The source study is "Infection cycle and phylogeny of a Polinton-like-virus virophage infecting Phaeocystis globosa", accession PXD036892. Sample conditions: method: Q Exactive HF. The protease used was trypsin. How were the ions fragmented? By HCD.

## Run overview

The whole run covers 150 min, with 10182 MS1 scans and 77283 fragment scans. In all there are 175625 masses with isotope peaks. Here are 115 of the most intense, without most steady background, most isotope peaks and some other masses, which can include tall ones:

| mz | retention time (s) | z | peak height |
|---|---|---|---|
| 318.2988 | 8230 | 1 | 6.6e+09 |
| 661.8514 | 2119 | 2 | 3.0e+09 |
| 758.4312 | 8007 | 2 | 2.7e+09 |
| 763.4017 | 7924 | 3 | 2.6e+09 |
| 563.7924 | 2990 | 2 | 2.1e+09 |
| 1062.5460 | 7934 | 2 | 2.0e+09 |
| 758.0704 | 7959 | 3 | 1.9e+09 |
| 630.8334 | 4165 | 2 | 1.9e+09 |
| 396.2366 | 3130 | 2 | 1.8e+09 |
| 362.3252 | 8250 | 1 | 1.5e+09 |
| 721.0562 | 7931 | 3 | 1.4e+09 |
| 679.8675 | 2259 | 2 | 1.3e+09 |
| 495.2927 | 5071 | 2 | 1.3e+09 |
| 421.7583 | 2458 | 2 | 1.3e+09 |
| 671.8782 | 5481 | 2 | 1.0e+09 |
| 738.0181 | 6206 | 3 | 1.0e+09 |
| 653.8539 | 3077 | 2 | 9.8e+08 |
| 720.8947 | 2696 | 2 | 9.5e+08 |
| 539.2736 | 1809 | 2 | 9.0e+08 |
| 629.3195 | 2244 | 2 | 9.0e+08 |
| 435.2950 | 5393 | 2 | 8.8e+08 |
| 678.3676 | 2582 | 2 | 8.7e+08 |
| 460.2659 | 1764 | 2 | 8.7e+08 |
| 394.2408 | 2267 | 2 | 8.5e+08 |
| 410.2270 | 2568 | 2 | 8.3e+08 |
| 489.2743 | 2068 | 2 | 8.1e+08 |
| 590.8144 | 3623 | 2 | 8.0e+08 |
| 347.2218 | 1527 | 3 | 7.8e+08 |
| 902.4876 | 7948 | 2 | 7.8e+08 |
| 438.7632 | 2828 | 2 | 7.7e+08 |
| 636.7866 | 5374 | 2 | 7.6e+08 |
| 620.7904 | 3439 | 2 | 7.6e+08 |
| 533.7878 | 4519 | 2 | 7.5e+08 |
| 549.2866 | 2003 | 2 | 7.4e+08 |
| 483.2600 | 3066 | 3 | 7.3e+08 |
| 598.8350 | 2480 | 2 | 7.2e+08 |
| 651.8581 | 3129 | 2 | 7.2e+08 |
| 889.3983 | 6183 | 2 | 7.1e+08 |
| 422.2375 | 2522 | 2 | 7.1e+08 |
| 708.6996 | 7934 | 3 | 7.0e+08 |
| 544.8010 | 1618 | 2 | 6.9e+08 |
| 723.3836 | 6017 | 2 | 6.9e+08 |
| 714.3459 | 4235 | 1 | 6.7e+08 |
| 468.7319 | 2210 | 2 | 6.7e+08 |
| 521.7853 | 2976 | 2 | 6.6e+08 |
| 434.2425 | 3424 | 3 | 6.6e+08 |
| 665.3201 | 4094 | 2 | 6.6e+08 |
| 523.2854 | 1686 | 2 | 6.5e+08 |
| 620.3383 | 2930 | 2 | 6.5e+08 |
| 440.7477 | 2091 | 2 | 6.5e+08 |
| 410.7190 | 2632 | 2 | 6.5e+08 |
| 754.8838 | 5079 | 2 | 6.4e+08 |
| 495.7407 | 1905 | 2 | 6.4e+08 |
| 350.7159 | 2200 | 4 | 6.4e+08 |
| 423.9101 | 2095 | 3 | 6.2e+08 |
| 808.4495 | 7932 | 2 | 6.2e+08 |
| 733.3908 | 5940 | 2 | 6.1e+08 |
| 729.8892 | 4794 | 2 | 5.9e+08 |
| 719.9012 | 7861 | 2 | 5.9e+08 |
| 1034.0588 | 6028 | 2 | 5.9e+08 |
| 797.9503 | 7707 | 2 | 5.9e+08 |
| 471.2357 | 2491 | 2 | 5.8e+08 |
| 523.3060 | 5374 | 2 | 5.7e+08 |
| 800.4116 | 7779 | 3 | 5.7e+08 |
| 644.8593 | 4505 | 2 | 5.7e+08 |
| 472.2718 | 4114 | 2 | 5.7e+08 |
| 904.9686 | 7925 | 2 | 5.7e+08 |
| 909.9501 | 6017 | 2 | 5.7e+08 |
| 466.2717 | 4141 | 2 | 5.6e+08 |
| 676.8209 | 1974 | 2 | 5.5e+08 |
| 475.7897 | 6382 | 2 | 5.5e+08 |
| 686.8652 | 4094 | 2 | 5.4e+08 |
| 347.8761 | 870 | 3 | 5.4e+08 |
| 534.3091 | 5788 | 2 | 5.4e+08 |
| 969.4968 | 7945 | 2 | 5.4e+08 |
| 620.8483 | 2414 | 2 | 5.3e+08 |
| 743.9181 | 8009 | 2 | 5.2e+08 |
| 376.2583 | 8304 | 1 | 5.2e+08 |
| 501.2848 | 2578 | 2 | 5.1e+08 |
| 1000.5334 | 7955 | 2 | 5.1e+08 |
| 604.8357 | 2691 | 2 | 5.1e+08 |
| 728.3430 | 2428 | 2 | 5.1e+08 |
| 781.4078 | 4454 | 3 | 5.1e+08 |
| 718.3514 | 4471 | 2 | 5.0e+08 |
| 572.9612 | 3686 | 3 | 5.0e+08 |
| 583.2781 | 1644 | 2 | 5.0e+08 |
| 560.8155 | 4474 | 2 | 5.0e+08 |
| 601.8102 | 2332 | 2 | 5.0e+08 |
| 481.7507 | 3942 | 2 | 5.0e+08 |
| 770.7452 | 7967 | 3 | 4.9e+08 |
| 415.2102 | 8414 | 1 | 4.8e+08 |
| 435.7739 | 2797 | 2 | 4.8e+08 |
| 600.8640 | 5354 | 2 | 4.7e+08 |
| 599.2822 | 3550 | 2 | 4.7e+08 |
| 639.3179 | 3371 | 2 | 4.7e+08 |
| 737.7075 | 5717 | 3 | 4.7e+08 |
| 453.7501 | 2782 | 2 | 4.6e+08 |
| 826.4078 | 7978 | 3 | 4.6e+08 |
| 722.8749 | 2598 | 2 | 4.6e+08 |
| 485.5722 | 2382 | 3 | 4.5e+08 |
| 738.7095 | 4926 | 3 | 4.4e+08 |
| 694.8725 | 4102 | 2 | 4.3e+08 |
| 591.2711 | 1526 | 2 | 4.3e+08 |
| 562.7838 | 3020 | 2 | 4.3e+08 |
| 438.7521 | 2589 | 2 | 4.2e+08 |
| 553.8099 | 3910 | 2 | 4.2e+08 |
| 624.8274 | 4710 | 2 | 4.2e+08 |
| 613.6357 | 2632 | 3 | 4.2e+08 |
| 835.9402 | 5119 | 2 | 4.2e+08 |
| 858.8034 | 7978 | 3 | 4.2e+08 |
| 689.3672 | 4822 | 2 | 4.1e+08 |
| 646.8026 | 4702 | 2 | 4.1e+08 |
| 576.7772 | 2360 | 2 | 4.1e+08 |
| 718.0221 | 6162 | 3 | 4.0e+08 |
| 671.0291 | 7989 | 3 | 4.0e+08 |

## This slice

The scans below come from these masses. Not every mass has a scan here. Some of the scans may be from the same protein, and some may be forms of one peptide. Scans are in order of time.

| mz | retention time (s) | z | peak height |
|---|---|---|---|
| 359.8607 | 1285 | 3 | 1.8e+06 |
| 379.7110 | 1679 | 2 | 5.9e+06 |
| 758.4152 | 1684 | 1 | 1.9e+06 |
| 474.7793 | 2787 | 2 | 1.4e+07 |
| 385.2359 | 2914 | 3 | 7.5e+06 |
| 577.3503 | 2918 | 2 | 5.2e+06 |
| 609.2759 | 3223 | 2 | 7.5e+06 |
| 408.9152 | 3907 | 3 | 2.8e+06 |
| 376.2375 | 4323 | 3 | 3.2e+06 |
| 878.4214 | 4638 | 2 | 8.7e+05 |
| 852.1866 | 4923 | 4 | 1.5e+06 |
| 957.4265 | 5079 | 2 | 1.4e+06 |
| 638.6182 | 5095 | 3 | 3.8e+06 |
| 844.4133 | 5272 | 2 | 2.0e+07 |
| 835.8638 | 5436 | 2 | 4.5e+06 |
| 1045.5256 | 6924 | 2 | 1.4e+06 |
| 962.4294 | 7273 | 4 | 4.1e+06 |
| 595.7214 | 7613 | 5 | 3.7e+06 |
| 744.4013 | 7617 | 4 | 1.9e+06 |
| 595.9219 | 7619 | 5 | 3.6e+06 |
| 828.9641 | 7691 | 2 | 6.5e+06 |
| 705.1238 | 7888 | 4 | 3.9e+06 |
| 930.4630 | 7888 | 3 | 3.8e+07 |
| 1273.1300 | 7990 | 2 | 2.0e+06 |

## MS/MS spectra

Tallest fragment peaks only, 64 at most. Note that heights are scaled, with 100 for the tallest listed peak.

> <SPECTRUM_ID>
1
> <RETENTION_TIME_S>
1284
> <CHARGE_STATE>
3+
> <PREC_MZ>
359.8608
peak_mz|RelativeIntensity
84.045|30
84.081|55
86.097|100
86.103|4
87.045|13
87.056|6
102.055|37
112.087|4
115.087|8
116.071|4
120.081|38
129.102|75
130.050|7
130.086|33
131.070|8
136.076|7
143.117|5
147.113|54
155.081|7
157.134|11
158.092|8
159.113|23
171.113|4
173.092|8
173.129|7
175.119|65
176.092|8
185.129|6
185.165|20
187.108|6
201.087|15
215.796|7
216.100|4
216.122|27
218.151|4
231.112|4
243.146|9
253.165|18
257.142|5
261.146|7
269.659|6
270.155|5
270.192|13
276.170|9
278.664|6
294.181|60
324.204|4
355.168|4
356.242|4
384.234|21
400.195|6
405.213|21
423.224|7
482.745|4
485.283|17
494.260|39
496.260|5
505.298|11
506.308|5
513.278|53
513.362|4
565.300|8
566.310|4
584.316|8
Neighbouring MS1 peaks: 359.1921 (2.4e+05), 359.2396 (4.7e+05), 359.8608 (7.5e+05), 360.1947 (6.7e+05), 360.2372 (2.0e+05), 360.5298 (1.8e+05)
Rank 1: LRNEAAEFK
Estimated confidence: very high, 99%
Other possibilities: -
Protein: Proteasome subunit alpha type (PANT1444_LOCUS21007, A0A7S0I597, Phaeocystis antarctica)
Assignments: 147.11: y1 | 294.18: y2 | 423.22: y3 | 494.26: y4 | 565.30: y5 | 482.75: y8 2+ | 270.19: b2 | 384.23: b3 | 513.28: b4 | 257.14: b4 2+ | 584.32: b5 | 129.10: y1-H2O | 130.09: y1-NH3 | 276.17: y2-H2O | 405.21: y3-H2O | 253.17: b2-NH3 | 356.24: a3 | 485.28: a4 | 173.09: internal EA-CO | 201.09: internal EA | 400.20: internal RNE | 84.05: imm E-H2O | 84.08: imm K-NH3 | 86.10: imm L/I | 87.06: imm N | 102.06: imm E | 112.09: imm R-NH3 | 120.08: imm F

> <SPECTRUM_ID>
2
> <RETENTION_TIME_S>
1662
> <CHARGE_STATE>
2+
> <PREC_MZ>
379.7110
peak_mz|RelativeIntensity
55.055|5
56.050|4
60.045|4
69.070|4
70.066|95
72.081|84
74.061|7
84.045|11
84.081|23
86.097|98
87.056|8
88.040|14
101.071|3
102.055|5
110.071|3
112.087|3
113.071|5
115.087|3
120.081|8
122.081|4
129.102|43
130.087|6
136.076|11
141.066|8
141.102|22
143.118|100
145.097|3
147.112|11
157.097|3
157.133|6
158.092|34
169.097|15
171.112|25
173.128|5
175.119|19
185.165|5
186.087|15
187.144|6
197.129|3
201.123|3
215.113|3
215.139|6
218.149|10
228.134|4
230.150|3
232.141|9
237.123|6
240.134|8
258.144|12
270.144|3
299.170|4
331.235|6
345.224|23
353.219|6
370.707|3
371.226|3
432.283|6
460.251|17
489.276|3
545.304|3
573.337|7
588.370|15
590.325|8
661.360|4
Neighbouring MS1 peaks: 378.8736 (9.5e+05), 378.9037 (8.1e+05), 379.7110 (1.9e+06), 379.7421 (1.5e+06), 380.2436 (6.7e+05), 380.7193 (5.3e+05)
Rank 1: NAIDLGR
Estimated confidence: very high, 98%
Other possibilities: -
Protein: CbbX AAA lid domain-containing protein (PANT1444_LOCUS16955, A0A7S0F562, Phaeocystis antarctica)
Assignments: 175.12: y1 | 232.14: y2 | 345.22: y3 | 460.25: y4 | 573.34: y5 | 186.09: b2 | 299.17: b3 | 215.11: y2-NH3 | 87.06: a1 | 158.09: a2 | 370.71: p-H2O 2+ | 86.10: imm L/I | 88.04: imm D | 112.09: imm R-NH3

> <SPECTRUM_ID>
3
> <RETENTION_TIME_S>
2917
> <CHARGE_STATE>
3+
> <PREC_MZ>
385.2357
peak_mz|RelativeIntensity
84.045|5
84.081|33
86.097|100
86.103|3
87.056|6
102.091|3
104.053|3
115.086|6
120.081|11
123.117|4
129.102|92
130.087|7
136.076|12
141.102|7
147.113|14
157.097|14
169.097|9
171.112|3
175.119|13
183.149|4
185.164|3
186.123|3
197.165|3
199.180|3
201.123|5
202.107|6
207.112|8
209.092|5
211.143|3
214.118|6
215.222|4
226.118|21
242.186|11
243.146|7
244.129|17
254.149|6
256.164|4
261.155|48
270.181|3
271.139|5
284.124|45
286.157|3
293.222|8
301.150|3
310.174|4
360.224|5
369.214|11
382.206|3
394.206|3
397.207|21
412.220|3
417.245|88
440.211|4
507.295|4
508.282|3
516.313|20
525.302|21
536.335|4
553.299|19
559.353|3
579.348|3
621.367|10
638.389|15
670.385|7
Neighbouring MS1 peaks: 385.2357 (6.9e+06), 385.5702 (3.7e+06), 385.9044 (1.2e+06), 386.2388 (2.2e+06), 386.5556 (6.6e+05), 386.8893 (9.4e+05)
Rank 1: LKPADLVGVNK
Estimated confidence: very high, 99%
Other possibilities: -
Protein: Proteasomal ATPase second OB domain-containing protein (PANT1444_LOCUS8046, A0A7S0EHA5, Phaeocystis antarctica)
Assignments: 147.11: y1 | 261.16: y2 | 360.22: y3 | 417.25: y4 | 516.31: y5 | 242.19: b2 | 525.30: b5 | 638.39: b6 | 129.10: y1-H2O | 130.09: y1-NH3 | 243.15: y2-H2O | 244.13: y2-NH3 | 507.30: b5-H2O | 254.15: b5-H2O 2+ | 141.10: internal PA-CO | 157.10: internal VG | 169.10: internal PA | 186.12: internal VN-CO | 214.12: internal VN | 256.16: internal VGV | 270.18: internal LVG | 271.14: internal GVN | 284.12: internal PAD | 397.21: internal PADL | 412.22: internal KPAD | 553.30: internal PADLVG | 84.08: imm K-NH3 | 86.10: imm L/I | 87.06: imm N

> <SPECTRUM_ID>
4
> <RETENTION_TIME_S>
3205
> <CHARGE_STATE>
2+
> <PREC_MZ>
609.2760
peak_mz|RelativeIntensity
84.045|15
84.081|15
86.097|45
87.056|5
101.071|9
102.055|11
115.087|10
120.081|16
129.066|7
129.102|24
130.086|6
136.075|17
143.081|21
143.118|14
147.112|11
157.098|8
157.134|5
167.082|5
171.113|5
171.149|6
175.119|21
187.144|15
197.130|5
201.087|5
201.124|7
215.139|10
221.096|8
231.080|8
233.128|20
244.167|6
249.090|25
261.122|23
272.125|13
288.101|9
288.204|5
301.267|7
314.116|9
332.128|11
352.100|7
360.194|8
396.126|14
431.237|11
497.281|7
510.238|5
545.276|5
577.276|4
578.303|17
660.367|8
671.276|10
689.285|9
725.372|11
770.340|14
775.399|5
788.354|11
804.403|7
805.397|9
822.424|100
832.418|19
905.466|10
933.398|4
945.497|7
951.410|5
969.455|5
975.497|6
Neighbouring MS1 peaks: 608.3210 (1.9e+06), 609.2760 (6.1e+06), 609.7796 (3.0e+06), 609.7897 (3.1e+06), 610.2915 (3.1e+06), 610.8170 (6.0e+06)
Rank 1: M(ox)TM(ox)PFFANAR
Estimated confidence: very high, 99%
Other possibilities: -
Protein: CbbX AAA lid domain-containing protein (PANT1444_LOCUS16955, A0A7S0F562, Phaeocystis antarctica)
Assignments: 175.12: y1 | 360.19: y3 | 431.24: y4 | 578.30: y5 | 725.37: y6 | 822.42: y7 | 969.46: y8 | 249.09: b2 | 396.13: b3 | 805.40: y7-NH3 | 905.47: y8-CH4SO | 231.08: b2-H2O | 332.13: b3-CH4SO | 221.10: a2 | 577.28: p-CH4SO 2+ | 87.06: imm N | 120.08: imm F

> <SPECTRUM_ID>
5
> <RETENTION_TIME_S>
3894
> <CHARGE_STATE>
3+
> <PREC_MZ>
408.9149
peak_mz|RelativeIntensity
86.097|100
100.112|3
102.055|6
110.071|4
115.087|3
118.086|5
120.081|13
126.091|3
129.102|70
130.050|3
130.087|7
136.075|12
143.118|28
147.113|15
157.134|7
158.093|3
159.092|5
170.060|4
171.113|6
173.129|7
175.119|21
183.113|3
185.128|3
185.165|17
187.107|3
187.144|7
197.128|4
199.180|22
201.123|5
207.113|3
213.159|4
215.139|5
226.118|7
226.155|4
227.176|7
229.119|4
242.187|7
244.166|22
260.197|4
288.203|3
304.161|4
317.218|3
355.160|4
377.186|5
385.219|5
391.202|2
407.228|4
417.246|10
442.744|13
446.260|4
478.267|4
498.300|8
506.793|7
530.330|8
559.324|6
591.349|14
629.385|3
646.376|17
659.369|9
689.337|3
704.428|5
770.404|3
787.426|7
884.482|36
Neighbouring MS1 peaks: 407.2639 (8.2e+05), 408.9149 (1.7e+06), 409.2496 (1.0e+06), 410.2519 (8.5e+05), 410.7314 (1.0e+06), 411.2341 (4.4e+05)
Rank 1: VLKPQELLER
Estimated confidence: very high, 99%
Other possibilities: -
Protein: Pinin/SDK/MemA protein domain-containing protein (PANT1444_LOCUS10370, A0A7S0ENL3, Phaeocystis antarctica)
Assignments: 175.12: y1 | 304.16: y2 | 417.25: y3 | 530.33: y4 | 659.37: y5 | 787.43: y6 | 884.48: y7 | 442.74: y7 2+ | 506.79: y8 2+ | 213.16: b2 | 158.09: y1-NH3 | 770.40: y6-NH3 | 185.17: a2 | 355.16: internal PQE | 86.10: imm L/I | 102.06: imm E

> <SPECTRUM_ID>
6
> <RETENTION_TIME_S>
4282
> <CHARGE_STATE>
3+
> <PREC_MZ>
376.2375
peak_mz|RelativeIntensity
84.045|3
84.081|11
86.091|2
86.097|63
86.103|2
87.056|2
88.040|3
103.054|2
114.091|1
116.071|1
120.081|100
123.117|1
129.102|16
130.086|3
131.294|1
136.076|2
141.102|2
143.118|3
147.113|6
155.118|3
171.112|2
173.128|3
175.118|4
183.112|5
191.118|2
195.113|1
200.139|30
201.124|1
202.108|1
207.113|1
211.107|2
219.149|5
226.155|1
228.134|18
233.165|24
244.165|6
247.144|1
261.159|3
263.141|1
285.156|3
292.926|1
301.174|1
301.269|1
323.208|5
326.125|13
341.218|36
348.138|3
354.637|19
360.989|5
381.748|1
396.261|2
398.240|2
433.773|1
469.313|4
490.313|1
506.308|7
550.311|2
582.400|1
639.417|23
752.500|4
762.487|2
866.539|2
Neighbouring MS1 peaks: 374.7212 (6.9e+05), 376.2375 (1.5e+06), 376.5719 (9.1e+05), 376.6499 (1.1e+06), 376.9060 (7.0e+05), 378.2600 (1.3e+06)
Rank 1: FINIGIKPPK
Estimated confidence: very high, 99%
Other possibilities: -
Protein: Proteasomal ATPase second OB domain-containing protein (PANT1444_LOCUS8046, A0A7S0EHA5, Phaeocystis antarctica)
Assignments: 147.11: y1 | 244.17: y2 | 341.22: y3 | 171.11: y3 2+ | 469.31: y4 | 582.40: y5 | 639.42: y6 | 752.50: y7 | 866.54: y8 | 433.77: y8 2+ | 490.31: y9 2+ | 261.16: b2 | 129.10: y1-H2O | 130.09: y1-NH3 | 226.16: y2-H2O | 323.21: y3-H2O | 233.17: a2 | 195.11: internal PP | 200.14: internal IN-CO | 228.13: internal IN | 285.16: internal NIG | 396.26: internal GIKP | 398.24: internal INIG | 84.08: imm K-NH3 | 86.10: imm L/I | 87.06: imm N | 120.08: imm F

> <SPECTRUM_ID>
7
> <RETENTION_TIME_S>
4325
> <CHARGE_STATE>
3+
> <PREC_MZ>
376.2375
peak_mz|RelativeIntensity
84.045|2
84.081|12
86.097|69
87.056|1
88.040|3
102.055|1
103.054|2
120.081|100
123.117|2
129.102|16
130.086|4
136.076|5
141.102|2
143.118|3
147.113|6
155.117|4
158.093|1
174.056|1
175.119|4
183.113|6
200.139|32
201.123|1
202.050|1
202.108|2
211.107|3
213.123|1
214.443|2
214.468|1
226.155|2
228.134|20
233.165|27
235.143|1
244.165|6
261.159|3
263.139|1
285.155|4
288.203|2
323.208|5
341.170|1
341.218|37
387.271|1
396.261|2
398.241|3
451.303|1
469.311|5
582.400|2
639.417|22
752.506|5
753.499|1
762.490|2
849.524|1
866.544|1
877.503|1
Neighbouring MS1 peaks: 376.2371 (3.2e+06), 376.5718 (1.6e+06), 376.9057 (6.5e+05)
Same precursor as scan 6. The peaks in common include that scan's y1, y2, y3, y4, y5, y6, y7 and y8.
Rank 1: FINIGIKPPK
Estimated confidence: very high, 99%
Other possibilities: -
Protein: Proteasomal ATPase second OB domain-containing protein (PANT1444_LOCUS8046, A0A7S0EHA5, Phaeocystis antarctica)
Assignments: 147.11: y1 | 244.17: y2 | 341.22: y3 | 469.31: y4 | 582.40: y5 | 639.42: y6 | 752.51: y7 | 866.54: y8 | 261.16: b2 | 129.10: y1-H2O | 130.09: y1-NH3 | 226.16: y2-H2O | 323.21: y3-H2O | 451.30: y4-H2O | 849.52: y8-NH3 | 233.17: a2 | 200.14: internal IN-CO | 228.13: internal IN | 285.16: internal NIG | 396.26: internal GIKP | 398.24: internal INIG | 84.08: imm K-NH3 | 86.10: imm L/I | 87.06: imm N | 120.08: imm F

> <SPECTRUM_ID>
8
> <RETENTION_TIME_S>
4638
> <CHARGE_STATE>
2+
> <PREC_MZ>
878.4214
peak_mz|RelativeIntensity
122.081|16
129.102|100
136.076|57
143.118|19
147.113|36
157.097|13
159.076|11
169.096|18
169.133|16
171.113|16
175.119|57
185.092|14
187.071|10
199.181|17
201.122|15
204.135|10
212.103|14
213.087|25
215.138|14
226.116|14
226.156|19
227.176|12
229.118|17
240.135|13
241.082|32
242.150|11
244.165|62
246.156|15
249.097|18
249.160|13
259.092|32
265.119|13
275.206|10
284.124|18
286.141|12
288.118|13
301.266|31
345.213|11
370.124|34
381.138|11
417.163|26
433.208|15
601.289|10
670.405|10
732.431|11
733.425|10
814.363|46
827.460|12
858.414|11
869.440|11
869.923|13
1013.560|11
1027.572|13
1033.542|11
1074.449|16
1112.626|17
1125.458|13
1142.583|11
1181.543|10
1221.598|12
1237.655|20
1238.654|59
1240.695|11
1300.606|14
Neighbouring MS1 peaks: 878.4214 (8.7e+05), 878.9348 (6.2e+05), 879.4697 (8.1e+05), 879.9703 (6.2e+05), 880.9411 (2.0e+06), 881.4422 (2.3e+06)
Rank 1: not identified

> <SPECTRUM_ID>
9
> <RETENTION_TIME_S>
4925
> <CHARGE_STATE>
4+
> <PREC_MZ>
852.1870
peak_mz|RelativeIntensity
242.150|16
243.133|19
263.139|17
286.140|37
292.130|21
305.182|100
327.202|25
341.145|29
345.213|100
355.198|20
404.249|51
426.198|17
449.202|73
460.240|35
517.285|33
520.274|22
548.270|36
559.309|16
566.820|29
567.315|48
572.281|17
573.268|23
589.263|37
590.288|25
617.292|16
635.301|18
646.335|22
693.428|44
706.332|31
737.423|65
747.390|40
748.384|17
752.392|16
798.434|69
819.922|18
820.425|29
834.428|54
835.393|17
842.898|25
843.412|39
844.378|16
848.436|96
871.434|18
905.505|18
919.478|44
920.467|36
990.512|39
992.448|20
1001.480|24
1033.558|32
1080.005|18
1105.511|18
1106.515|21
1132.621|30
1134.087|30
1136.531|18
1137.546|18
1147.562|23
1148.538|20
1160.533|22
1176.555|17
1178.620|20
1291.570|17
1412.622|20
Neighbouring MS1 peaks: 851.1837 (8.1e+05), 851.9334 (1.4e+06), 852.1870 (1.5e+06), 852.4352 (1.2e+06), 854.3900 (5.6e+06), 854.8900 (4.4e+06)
Rank 1: unknown

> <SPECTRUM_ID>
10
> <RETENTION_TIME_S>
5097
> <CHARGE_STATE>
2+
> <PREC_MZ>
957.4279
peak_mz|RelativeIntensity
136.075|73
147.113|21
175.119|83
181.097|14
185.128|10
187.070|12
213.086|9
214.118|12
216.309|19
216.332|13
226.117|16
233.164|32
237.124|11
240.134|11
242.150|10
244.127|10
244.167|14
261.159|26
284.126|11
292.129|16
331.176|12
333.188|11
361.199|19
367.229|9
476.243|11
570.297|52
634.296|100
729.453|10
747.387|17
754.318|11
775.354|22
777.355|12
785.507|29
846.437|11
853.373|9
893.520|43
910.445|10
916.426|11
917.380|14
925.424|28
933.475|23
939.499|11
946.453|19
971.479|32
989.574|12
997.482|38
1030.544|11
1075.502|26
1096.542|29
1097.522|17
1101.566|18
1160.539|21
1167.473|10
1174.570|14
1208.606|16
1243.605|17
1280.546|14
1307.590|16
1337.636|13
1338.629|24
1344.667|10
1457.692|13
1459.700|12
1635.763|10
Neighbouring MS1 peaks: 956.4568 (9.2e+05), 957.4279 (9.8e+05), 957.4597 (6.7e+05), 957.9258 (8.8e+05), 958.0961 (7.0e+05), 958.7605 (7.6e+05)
Rank 1: DKM(ox)DTFYSYIPGM(ox)ASR
Estimated confidence: very high, 98%
Other possibilities: -
Protein: CbbX AAA lid domain-containing protein (PANT1444_LOCUS16955, A0A7S0F562, Phaeocystis antarctica)
Assignments: 175.12: y1 | 333.19: y3 | 634.30: y6 | 747.39: y7 | 910.45: y8 | 997.48: y9 | 1160.54: y10 | 1307.59: y11 | 244.13: b2 | 754.32: b6 | 917.38: b7 | 1167.47: b9 | 1280.55: b10 | 570.30: y6-CH4SO | 933.48: y9-CH4SO | 1096.54: y10-CH4SO | 1243.61: y11-CH4SO | 226.12: b2-H2O | 853.37: b7-CH4SO | 925.42: p-CH4SO 2+ | 136.08: imm Y

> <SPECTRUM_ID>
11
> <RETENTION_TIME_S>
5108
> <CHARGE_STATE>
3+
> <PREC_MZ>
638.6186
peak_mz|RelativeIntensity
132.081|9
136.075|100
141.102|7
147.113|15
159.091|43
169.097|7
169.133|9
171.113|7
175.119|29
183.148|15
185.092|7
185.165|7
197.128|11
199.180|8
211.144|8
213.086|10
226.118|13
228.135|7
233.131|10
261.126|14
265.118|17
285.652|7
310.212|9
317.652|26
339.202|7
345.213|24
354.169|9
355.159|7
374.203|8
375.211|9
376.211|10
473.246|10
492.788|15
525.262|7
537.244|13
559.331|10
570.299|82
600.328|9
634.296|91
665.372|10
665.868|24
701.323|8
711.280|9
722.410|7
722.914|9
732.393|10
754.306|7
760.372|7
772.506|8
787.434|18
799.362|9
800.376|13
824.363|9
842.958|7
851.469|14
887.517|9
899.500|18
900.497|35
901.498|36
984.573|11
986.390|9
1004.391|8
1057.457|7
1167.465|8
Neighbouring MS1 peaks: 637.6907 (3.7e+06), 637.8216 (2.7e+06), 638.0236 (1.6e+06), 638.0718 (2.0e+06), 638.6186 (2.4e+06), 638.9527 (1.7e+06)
The same neutral mass as scan 10, in a different charge state and at about the same time. Recurring here: scan 10's b6, b9, y1 and y6.
Rank 1: DKM(ox)DTFYSYIPGM(ox)ASR
Estimated confidence: high, 90%
Other possibilities: -
Protein: CbbX AAA lid domain-containing protein (PANT1444_LOCUS16955, A0A7S0F562, Phaeocystis antarctica)
Assignments: 175.12: y1 | 537.24: y5 | 634.30: y6 | 317.65: y6 2+ | 754.31: b6 | 1167.47: b9 | 473.25: y5-CH4SO | 570.30: y6-CH4SO | 285.65: y6-CH4SO 2+ | 226.12: b2-H2O | 986.39: b8-H2O | 136.08: imm Y

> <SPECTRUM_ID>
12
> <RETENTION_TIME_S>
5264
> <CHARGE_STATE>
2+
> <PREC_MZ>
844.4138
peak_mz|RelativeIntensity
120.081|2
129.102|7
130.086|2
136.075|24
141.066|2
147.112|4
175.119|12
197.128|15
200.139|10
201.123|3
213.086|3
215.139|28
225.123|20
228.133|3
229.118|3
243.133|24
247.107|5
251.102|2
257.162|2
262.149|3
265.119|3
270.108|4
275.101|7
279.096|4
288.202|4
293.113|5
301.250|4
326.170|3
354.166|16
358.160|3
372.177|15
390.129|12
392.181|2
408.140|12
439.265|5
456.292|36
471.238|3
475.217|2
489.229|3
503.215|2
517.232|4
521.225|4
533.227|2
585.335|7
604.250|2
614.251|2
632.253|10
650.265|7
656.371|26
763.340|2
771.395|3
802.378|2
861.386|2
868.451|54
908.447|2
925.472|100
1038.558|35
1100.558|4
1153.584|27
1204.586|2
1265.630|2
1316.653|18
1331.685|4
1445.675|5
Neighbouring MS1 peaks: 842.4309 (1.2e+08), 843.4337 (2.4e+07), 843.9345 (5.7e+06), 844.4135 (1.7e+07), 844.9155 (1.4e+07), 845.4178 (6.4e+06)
Rank 1: ELEYDLGPDAEPALR
Estimated confidence: very high, 99%
Other possibilities: -
Protein: CbbX AAA lid domain-containing protein (PANT1444_LOCUS16955, A0A7S0F562, Phaeocystis antarctica)
Assignments: 175.12: y1 | 288.20: y2 | 456.29: y4 | 585.34: y5 | 656.37: y6 | 771.40: y7 | 868.45: y8 | 925.47: y9 | 1038.56: y10 | 1153.58: y11 | 1316.65: y12 | 1445.68: y13 | 243.13: b2 | 372.18: b3 | 650.27: b5 | 439.27: y4-NH3 | 908.45: y9-NH3 | 225.12: b2-H2O | 354.17: b3-H2O | 517.23: b4-H2O | 632.25: b5-H2O | 215.14: a2 | 201.12: internal DL-CO | 213.09: internal PD | 229.12: internal DL | 251.10: internal YD-CO | 265.12: internal EY-CO | 270.11: internal GPD | 275.10: internal EY-H2O | 279.10: internal YD | 293.11: internal EY | 390.13: internal EYD-H2O | 392.18: internal YDL | 408.14: internal EYD | 521.23: internal LEYD | 136.08: imm Y

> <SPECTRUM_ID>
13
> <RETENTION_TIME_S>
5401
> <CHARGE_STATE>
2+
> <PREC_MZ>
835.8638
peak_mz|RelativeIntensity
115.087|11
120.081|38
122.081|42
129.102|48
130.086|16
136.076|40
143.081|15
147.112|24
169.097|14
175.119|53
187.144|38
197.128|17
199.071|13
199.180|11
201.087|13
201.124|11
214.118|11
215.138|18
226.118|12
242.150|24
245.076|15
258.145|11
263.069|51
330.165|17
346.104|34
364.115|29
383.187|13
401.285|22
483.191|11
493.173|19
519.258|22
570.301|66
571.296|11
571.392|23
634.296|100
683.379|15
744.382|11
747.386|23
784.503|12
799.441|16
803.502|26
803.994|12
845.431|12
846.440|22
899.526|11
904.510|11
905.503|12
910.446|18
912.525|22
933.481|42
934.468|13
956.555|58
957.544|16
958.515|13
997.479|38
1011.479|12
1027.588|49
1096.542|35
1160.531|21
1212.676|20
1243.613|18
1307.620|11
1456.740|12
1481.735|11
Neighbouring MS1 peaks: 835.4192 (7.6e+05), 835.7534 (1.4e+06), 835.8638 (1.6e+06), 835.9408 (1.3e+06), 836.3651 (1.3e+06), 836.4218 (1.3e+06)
Against scan 10, the neutral mass is about 243.13 Da lighter. The peaks in common include that scan's y1, y6, y7, y8, y9 and y10.
Rank 1: M(ox)DTFYSYIPGM(ox)ASR
Estimated confidence: very high, 99%
Other possibilities: -
Protein: CbbX AAA lid domain-containing protein (PANT1444_LOCUS16955, A0A7S0F562, Phaeocystis antarctica)
Assignments: 175.12: y1 | 634.30: y6 | 747.39: y7 | 910.45: y8 | 997.48: y9 | 1160.53: y10 | 1307.62: y11 | 263.07: b2 | 364.12: b3 | 570.30: y6-CH4SO | 683.38: y7-CH4SO | 846.44: y8-CH4SO | 933.48: y9-CH4SO | 1096.54: y10-CH4SO | 1243.61: y11-CH4SO | 199.07: b2-CH4SO | 346.10: b3-H2O | 493.17: b4-H2O | 120.08: imm F | 136.08: imm Y
Further peaks fit a co-eluting peptide: TLDEGQAGDNVGILIR, charge 2, m/z 835.94; its peaks: 215.14: b2 | 330.17: b3 | 401.29: y3 | 571.39: y5 | 784.50: y7 | 899.53: y8 | 956.56: y9 | 1027.59: y10 | 1212.68: y12 | 1456.74: y14

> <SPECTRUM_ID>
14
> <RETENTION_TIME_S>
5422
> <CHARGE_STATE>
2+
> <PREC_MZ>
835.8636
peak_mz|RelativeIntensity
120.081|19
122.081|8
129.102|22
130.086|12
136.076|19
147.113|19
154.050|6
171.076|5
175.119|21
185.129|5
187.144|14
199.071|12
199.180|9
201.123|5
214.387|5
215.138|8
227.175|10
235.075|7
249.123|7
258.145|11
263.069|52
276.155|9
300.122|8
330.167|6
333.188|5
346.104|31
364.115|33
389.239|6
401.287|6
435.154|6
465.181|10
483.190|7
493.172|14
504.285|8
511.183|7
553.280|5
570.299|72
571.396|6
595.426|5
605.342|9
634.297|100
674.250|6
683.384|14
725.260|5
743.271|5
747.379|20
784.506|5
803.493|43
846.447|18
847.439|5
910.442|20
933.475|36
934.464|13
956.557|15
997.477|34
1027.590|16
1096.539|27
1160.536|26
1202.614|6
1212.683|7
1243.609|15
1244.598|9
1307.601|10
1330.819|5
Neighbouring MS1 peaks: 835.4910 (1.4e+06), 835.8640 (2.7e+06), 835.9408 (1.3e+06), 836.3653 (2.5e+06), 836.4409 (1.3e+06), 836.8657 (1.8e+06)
Same precursor as scan 13 and at about the same time. Recurring here: scan 13's b3, y1, y6, y7, y8, y9, y10 and y11.
Rank 1: M(ox)DTFYSYIPGM(ox)ASR
Estimated confidence: very high, 99%
Other possibilities: -
Protein: CbbX AAA lid domain-containing protein (PANT1444_LOCUS16955, A0A7S0F562, Phaeocystis antarctica)
Assignments: 175.12: y1 | 333.19: y3 | 634.30: y6 | 747.38: y7 | 910.44: y8 | 997.48: y9 | 1160.54: y10 | 1307.60: y11 | 263.07: b2 | 364.12: b3 | 511.18: b4 | 674.25: b5 | 570.30: y6-CH4SO | 683.38: y7-CH4SO | 846.45: y8-CH4SO | 933.48: y9-CH4SO | 1096.54: y10-CH4SO | 1243.61: y11-CH4SO | 199.07: b2-CH4SO | 346.10: b3-H2O | 493.17: b4-H2O | 743.27: b6-H2O | 235.08: a2 | 483.19: a4 | 249.12: internal TF | 120.08: imm F | 136.08: imm Y
Further peaks fit a co-eluting peptide: TLDEGQAGDNVGILIR, charge 2, m/z 835.94; its peaks: 215.14: b2 | 330.17: b3 | 401.29: y3 | 784.51: y7 | 1027.59: y10

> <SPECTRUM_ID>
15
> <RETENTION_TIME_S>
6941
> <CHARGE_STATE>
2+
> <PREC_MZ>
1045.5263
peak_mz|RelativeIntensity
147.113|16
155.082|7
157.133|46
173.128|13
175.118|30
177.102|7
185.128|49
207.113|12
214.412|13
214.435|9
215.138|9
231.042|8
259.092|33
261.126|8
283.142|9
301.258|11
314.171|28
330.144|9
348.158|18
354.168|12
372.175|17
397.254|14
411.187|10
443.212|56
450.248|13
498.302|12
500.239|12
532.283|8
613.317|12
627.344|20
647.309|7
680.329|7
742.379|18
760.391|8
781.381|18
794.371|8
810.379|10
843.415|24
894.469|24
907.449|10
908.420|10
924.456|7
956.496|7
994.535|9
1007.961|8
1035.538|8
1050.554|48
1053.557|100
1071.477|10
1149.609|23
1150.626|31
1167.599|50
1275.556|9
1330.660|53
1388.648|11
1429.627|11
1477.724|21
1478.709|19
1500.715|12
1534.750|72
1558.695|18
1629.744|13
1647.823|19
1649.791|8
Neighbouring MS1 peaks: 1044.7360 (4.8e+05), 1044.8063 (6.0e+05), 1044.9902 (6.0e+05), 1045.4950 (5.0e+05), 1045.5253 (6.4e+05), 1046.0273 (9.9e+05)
Rank 1: AIEELGFYNPLTDETHLK
Estimated confidence: very high, 99%
Other possibilities: -
Protein: Small ribosomal subunit protein bS16c (rps16, R9ZU82, Phaeocystis globosa)
Assignments: 147.11: y1 | 397.25: y3 | 498.30: y4 | 627.34: y5 | 742.38: y6 | 843.42: y7 | 956.50: y8 | 1053.56: y9 | 1167.60: y10 | 1330.66: y11 | 1477.72: y12 | 1534.75: y13 | 1647.82: y14 | 185.13: b2 | 314.17: b3 | 443.21: b4 | 613.32: b6 | 760.39: b7 | 1035.54: y9-H2O | 157.13: a2 | 215.14: internal LT | 259.09: internal EE | 354.17: internal IEE-H2O | 372.18: internal IEE

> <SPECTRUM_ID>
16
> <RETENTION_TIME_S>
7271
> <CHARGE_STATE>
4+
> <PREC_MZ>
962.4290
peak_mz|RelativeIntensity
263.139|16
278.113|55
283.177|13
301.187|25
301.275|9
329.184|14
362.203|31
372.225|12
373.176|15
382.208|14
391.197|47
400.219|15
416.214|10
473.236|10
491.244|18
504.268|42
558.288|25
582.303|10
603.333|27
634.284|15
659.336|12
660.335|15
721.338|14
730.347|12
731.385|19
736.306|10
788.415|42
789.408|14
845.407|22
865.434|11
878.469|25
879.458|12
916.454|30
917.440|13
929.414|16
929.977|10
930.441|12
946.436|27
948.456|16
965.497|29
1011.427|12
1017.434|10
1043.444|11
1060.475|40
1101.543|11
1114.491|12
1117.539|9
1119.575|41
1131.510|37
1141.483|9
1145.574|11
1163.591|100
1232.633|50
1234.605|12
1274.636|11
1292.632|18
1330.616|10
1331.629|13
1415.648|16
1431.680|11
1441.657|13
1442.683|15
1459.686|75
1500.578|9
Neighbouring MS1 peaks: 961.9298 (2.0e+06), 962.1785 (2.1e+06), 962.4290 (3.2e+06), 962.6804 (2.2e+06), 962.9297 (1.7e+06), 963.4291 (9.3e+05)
Rank 1: no peptide assigned

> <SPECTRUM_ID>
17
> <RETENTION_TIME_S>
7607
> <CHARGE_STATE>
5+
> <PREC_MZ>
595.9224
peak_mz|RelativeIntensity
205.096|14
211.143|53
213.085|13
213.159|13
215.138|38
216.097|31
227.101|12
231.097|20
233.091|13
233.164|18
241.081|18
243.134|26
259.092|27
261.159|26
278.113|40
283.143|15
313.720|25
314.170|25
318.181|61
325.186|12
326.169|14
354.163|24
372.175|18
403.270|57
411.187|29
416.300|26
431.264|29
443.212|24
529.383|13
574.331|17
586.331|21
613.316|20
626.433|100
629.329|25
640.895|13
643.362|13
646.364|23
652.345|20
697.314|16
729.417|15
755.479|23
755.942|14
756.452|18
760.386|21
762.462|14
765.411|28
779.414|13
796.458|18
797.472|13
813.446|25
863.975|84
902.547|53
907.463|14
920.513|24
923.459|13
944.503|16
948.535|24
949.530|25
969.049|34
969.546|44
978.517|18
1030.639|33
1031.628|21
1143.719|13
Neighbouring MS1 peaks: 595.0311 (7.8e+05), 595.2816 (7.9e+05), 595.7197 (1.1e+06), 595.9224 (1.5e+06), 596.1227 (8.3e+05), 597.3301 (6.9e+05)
Rank 1: AIEELGFYNPLTDETHLKFEPIIKR isolated at M+2
Estimated confidence: very high, 98%
Other possibilities: -
Protein: Small ribosomal subunit protein bS16c (rps16, R9ZU82, Phaeocystis globosa)
Assignments: 416.30: y3 | 529.38: y4 | 626.43: y5 | 313.72: y5 2+ | 755.48: y6 | 902.55: y7 | 1030.64: y8 | 1143.72: y9 | 640.90: y10 2+ | 755.94: y12 2+ | 813.45: y13 2+ | 863.98: y14 2+ | 920.51: y15 2+ | 969.05: y16 2+ | 646.36: y16 3+ | 314.17: b3 | 443.21: b4 | 613.32: b6 | 760.39: b7 | 923.46: b8 | 318.18: internal LGF | 325.19: internal NPL | 354.16: internal IEE-H2O | 372.18: internal IEE | 969.55: y16 2+ isotope

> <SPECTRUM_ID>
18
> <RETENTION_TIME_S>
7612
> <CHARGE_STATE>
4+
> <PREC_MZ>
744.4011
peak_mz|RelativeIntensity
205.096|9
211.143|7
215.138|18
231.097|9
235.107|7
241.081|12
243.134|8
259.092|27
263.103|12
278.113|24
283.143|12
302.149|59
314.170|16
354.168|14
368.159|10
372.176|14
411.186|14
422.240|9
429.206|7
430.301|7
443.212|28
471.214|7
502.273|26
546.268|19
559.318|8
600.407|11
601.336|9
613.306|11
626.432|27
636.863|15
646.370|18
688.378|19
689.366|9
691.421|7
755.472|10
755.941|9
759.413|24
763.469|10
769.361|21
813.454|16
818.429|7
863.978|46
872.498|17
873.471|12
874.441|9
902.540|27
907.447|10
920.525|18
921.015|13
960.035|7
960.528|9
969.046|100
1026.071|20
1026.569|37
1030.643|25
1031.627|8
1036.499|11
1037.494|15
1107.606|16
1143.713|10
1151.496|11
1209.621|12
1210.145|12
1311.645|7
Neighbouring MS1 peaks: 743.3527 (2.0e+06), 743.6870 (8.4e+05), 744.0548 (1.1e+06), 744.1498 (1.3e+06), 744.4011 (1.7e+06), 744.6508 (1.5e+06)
Rank 1: AIEELGFYNPLTDETHLKFEPIIKR isolated at M+1
Estimated confidence: very high, 99%
Other possibilities: -
Protein: Small ribosomal subunit protein bS16c (rps16, R9ZU82, Phaeocystis globosa)
Assignments: 626.43: y5 | 755.47: y6 | 902.54: y7 | 1030.64: y8 | 1143.71: y9 | 691.42: y11 2+ | 755.94: y12 2+ | 813.45: y13 2+ | 863.98: y14 2+ | 920.53: y15 2+ | 969.05: y16 2+ | 646.37: y16 3+ | 1026.07: y17 2+ | 1107.61: y18 2+ | 1209.62: y20 2+ | 314.17: b3 | 443.21: b4 | 1037.49: b9 | 960.04: y16-H2O 2+ | 960.53: y16-NH3 2+ | 205.10: internal GF | 211.14: internal PL | 215.14: internal LT | 231.10: internal ET | 241.08: internal EE-H2O | 243.13: internal IE | 259.09: internal EE | 278.11: internal YN | 354.17: internal IEE-H2O | 368.16: internal GFY | 372.18: internal IEE | 1026.57: y17 2+ isotope

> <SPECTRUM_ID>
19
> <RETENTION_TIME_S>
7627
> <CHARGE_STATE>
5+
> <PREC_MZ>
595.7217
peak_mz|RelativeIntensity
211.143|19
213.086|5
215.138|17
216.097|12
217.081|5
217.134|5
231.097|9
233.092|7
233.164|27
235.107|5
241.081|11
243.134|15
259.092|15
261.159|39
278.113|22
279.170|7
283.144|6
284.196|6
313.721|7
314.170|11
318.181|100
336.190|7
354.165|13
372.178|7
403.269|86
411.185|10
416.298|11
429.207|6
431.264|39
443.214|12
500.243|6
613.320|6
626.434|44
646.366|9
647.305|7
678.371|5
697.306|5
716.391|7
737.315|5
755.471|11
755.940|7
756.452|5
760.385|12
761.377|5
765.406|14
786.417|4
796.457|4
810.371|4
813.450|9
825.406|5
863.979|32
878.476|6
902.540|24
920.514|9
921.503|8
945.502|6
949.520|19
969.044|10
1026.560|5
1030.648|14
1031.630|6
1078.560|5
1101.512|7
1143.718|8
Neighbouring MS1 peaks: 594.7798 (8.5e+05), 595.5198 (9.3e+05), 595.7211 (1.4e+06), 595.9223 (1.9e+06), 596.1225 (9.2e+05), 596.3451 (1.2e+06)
Rank 1: AIEELGFYNPLTDETHLKFEPIIKR isolated at M+1
Estimated confidence: high, 95%
Other possibilities: -
Protein: Small ribosomal subunit protein bS16c (rps16, R9ZU82, Phaeocystis globosa)
Assignments: 416.30: y3 | 626.43: y5 | 313.72: y5 2+ | 755.47: y6 | 902.54: y7 | 1030.65: y8 | 1143.72: y9 | 755.94: y12 2+ | 813.45: y13 2+ | 863.98: y14 2+ | 920.51: y15 2+ | 969.04: y16 2+ | 646.37: y16 3+ | 314.17: b3 | 443.21: b4 | 613.32: b6 | 760.39: b7 | 318.18: internal LGF | 354.17: internal IEE-H2O | 372.18: internal IEE

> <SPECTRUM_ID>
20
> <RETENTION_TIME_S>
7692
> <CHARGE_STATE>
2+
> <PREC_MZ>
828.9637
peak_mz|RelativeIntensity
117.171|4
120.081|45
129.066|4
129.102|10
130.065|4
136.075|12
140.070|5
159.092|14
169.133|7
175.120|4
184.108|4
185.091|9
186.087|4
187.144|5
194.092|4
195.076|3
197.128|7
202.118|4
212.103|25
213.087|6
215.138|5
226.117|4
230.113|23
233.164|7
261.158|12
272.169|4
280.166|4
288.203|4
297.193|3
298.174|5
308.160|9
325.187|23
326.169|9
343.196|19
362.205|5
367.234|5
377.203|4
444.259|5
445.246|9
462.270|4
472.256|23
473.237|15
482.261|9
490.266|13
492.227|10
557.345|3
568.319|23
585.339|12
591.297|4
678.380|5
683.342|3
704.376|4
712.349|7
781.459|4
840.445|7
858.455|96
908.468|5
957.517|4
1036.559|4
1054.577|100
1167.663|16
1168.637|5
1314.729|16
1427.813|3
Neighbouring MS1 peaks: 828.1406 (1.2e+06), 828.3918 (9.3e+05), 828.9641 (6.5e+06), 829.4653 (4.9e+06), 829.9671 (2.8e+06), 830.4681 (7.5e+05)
Rank 1: QTIFLPVPGLVDTEK
Estimated confidence: very high, 99%
Other possibilities: -
Protein: Proteasomal ATPase second OB domain-containing protein (PANT1444_LOCUS8046, A0A7S0EHA5, Phaeocystis antarctica)
Assignments: 377.20: y3 | 492.23: y4 | 591.30: y5 | 704.38: y6 | 858.46: y8 | 957.52: y9 | 1054.58: y10 | 1167.66: y11 | 1314.73: y12 | 1427.81: y13 | 230.11: b2 | 343.20: b3 | 490.27: b4 | 129.10: y1-H2O | 840.45: y8-H2O | 1036.56: y10-H2O | 212.10: b2-H2O | 213.09: b2-NH3 | 325.19: b3-H2O | 326.17: b3-NH3 | 472.26: b4-H2O | 473.24: b4-NH3 | 585.34: b5-H2O | 781.46: b7-H2O | 202.12: a2 | 462.27: a4 | 169.13: internal PV-CO | 187.14: internal TI-CO | 197.13: internal PV | 215.14: internal TI | 233.16: internal IF-CO | 261.16: internal IF | 362.21: internal TIF | 367.23: internal VPGL | 482.26: internal PGLVD | 120.08: imm F

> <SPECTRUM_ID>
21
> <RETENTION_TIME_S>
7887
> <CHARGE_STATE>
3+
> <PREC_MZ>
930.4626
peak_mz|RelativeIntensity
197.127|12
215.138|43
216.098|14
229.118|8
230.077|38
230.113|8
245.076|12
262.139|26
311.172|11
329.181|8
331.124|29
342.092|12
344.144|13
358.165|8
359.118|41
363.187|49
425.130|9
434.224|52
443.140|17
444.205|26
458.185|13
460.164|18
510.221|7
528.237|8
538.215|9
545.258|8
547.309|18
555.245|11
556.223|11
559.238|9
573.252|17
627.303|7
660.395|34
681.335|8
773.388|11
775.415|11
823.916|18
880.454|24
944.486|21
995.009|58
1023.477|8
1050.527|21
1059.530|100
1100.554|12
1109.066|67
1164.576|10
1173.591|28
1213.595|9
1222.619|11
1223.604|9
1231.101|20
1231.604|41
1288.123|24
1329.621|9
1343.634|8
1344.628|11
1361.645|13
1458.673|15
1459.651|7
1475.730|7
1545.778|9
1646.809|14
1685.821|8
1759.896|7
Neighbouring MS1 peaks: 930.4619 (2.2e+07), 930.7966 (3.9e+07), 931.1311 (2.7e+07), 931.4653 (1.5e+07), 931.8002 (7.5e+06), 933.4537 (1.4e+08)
Rank 1: unassigned

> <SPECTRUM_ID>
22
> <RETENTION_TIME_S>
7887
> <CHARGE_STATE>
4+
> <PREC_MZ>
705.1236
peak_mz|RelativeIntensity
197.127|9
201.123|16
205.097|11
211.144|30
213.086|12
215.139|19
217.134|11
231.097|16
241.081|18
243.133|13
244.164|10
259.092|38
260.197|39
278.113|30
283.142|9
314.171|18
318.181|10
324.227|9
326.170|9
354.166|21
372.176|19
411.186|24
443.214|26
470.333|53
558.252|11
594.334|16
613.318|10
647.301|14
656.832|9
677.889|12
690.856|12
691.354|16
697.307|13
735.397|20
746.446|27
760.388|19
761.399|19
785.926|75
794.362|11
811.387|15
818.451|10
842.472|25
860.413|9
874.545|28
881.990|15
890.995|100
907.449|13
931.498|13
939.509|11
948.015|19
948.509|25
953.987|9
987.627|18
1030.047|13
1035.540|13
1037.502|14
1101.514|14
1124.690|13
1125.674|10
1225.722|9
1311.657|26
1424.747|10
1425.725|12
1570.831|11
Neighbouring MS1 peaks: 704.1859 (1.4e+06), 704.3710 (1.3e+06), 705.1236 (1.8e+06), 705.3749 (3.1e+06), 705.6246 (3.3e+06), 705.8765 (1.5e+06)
Against scan 15, the neutral mass is about 727.43 Da heavier. The peaks in common include that scan's b3, b4, b6 and b7. Shifted by that mass: scan 15's y1 to 874.55 (y7 here), y3 to 1124.69 (y9 here), y4 to 1225.72 (y10 here), y7 to 1570.83 (y13 here).
Rank 1: AIEELGFYNPLTDETHLKFEPIIK
Estimated confidence: very high, 99%
Other possibilities: -
Protein: Small ribosomal subunit protein bS16c (rps16, R9ZU82, Phaeocystis globosa)
Assignments: 260.20: y2 | 470.33: y4 | 746.45: y6 | 874.55: y7 | 987.63: y8 | 1124.69: y9 | 1225.72: y10 | 677.89: y11 2+ | 735.40: y12 2+ | 1570.83: y13 | 785.93: y13 2+ | 842.47: y14 2+ | 891.00: y15 2+ | 594.33: y15 3+ | 948.02: y16 2+ | 314.17: b3 | 443.21: b4 | 613.32: b6 | 760.39: b7 | 1037.50: b9 | 691.35: b18 3+ | 881.99: y15-H2O 2+ | 939.51: y16-NH3 2+ | 197.13: internal LT-H2O | 205.10: internal GF | 211.14: internal PL | 213.09: internal ET-H2O | 215.14: internal LT | 231.10: internal ET | 241.08: internal EE-H2O | 243.13: internal IE | 259.09: internal EE | 278.11: internal YN | 318.18: internal LGF | 324.23: internal PII | 354.17: internal IEE-H2O | 372.18: internal IEE | 948.51: y16 2+ isotope

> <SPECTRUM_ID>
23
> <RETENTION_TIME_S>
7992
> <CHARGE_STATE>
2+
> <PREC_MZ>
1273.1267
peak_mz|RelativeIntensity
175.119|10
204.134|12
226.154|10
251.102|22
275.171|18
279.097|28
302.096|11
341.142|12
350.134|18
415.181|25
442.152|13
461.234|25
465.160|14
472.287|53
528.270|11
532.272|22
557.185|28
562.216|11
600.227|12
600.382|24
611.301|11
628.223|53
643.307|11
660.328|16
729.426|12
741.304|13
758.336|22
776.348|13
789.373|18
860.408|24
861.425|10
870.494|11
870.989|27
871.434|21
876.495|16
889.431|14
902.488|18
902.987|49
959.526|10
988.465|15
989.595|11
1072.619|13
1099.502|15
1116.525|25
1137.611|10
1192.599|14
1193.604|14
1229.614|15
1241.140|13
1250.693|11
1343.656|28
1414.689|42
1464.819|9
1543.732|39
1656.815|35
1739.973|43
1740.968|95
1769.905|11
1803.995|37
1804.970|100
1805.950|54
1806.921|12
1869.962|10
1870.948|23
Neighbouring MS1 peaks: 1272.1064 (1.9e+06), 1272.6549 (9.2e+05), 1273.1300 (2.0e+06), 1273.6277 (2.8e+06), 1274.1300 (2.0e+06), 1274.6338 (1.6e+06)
Rank 1: IDDALM(ox)TLLEANIQQAEQAGEAGK
Estimated confidence: very high, 99%
Other possibilities: -
Protein: Uncharacterized protein (PANT1444_LOCUS5053, A0A7S0E908, Phaeocystis antarctica)
Assignments: 204.13: y2 | 275.17: y3 | 461.23: y5 | 532.27: y6 | 660.33: y7 | 789.37: y8 | 860.41: y9 | 988.47: y10 | 1116.53: y11 | 1229.61: y12 | 1343.66: y13 | 1414.69: y14 | 1543.73: y15 | 1656.82: y16 | 1769.91: y17 | 1870.95: y18 | 415.18: b4 | 528.27: b5 | 776.35: b7 | 889.43: b8 | 643.31: y7-NH3 | 1099.50: y11-NH3 | 611.30: b6-CH4SO | 758.34: b7-H2O | 302.10: internal DDA

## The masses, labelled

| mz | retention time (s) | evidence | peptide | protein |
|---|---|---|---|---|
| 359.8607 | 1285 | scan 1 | LRNEAAEFK | Proteasome subunit alpha type (A0A7S0I597) |
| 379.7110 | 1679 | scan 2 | NAIDLGR | CbbX AAA lid domain-containing protein (A0A7S0F562) |
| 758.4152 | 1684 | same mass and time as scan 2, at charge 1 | NAIDLGR | CbbX AAA lid domain-containing protein (A0A7S0F562) |
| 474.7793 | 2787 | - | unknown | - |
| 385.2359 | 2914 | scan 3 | LKPADLVGVNK | Proteasomal ATPase second OB domain-containing protein (A0A7S0EHA5) |
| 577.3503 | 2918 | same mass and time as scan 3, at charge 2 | LKPADLVGVNK | Proteasomal ATPase second OB domain-containing protein (A0A7S0EHA5) |
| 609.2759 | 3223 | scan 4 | M(ox)TM(ox)PFFANAR | CbbX AAA lid domain-containing protein (A0A7S0F562) |
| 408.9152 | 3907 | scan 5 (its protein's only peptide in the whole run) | VLKPQELLER | Pinin/SDK/MemA protein domain-containing protein (A0A7S0ENL3) (rests on one peptide) |
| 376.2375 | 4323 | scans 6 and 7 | FINIGIKPPK | Proteasomal ATPase second OB domain-containing protein (A0A7S0EHA5) |
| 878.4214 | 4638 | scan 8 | unknown | - |
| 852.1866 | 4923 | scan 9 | unknown | - |
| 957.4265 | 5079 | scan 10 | DKM(ox)DTFYSYIPGM(ox)ASR | CbbX AAA lid domain-containing protein (A0A7S0F562) |
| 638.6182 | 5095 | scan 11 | DKM(ox)DTFYSYIPGM(ox)ASR | CbbX AAA lid domain-containing protein (A0A7S0F562) |
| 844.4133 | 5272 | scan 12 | ELEYDLGPDAEPALR | CbbX AAA lid domain-containing protein (A0A7S0F562) |
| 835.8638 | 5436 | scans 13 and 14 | M(ox)DTFYSYIPGM(ox)ASR | CbbX AAA lid domain-containing protein (A0A7S0F562) |
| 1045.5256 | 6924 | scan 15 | AIEELGFYNPLTDETHLK | rps16 |
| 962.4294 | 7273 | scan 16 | unknown | - |
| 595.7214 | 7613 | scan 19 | AIEELGFYNPLTDETHLKFEPIIKR isolated at M+1 | rps16 |
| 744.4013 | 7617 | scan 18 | AIEELGFYNPLTDETHLKFEPIIKR isolated at M+1 | rps16 |
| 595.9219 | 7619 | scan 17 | AIEELGFYNPLTDETHLKFEPIIKR isolated at M+2 | rps16 |
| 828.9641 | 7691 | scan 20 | QTIFLPVPGLVDTEK | Proteasomal ATPase second OB domain-containing protein (A0A7S0EHA5) |
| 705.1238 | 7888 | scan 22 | AIEELGFYNPLTDETHLKFEPIIK | rps16 |
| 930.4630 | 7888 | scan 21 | unknown | - |
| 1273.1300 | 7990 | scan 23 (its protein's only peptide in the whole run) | IDDALM(ox)TLLEANIQQAEQAGEAGK | Uncharacterized protein (A0A7S0E908) (rests on one peptide) |

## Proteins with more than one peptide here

- Scans 2, 4, 10, 11, 12, 13 and 14: 5 peptides of CbbX AAA lid domain-containing protein (PANT1444_LOCUS16955, A0A7S0F562, Phaeocystis antarctica). These scans cover residues 14-29, 54-68, 75-84 and 88-94 of its 144 residues.
- Scans 3, 6, 7 and 20: 3 peptides of Proteasomal ATPase second OB domain-containing protein (PANT1444_LOCUS8046, A0A7S0EHA5, Phaeocystis antarctica). These scans cover residues 159-184 and 241-250 of its 250 residues.
- Scans 15, 17, 18, 19 and 22: 3 peptides of Small ribosomal subunit protein bS16c (rps16, R9ZU82, Phaeocystis globosa). These scans cover residues 32-56 of its 80 residues.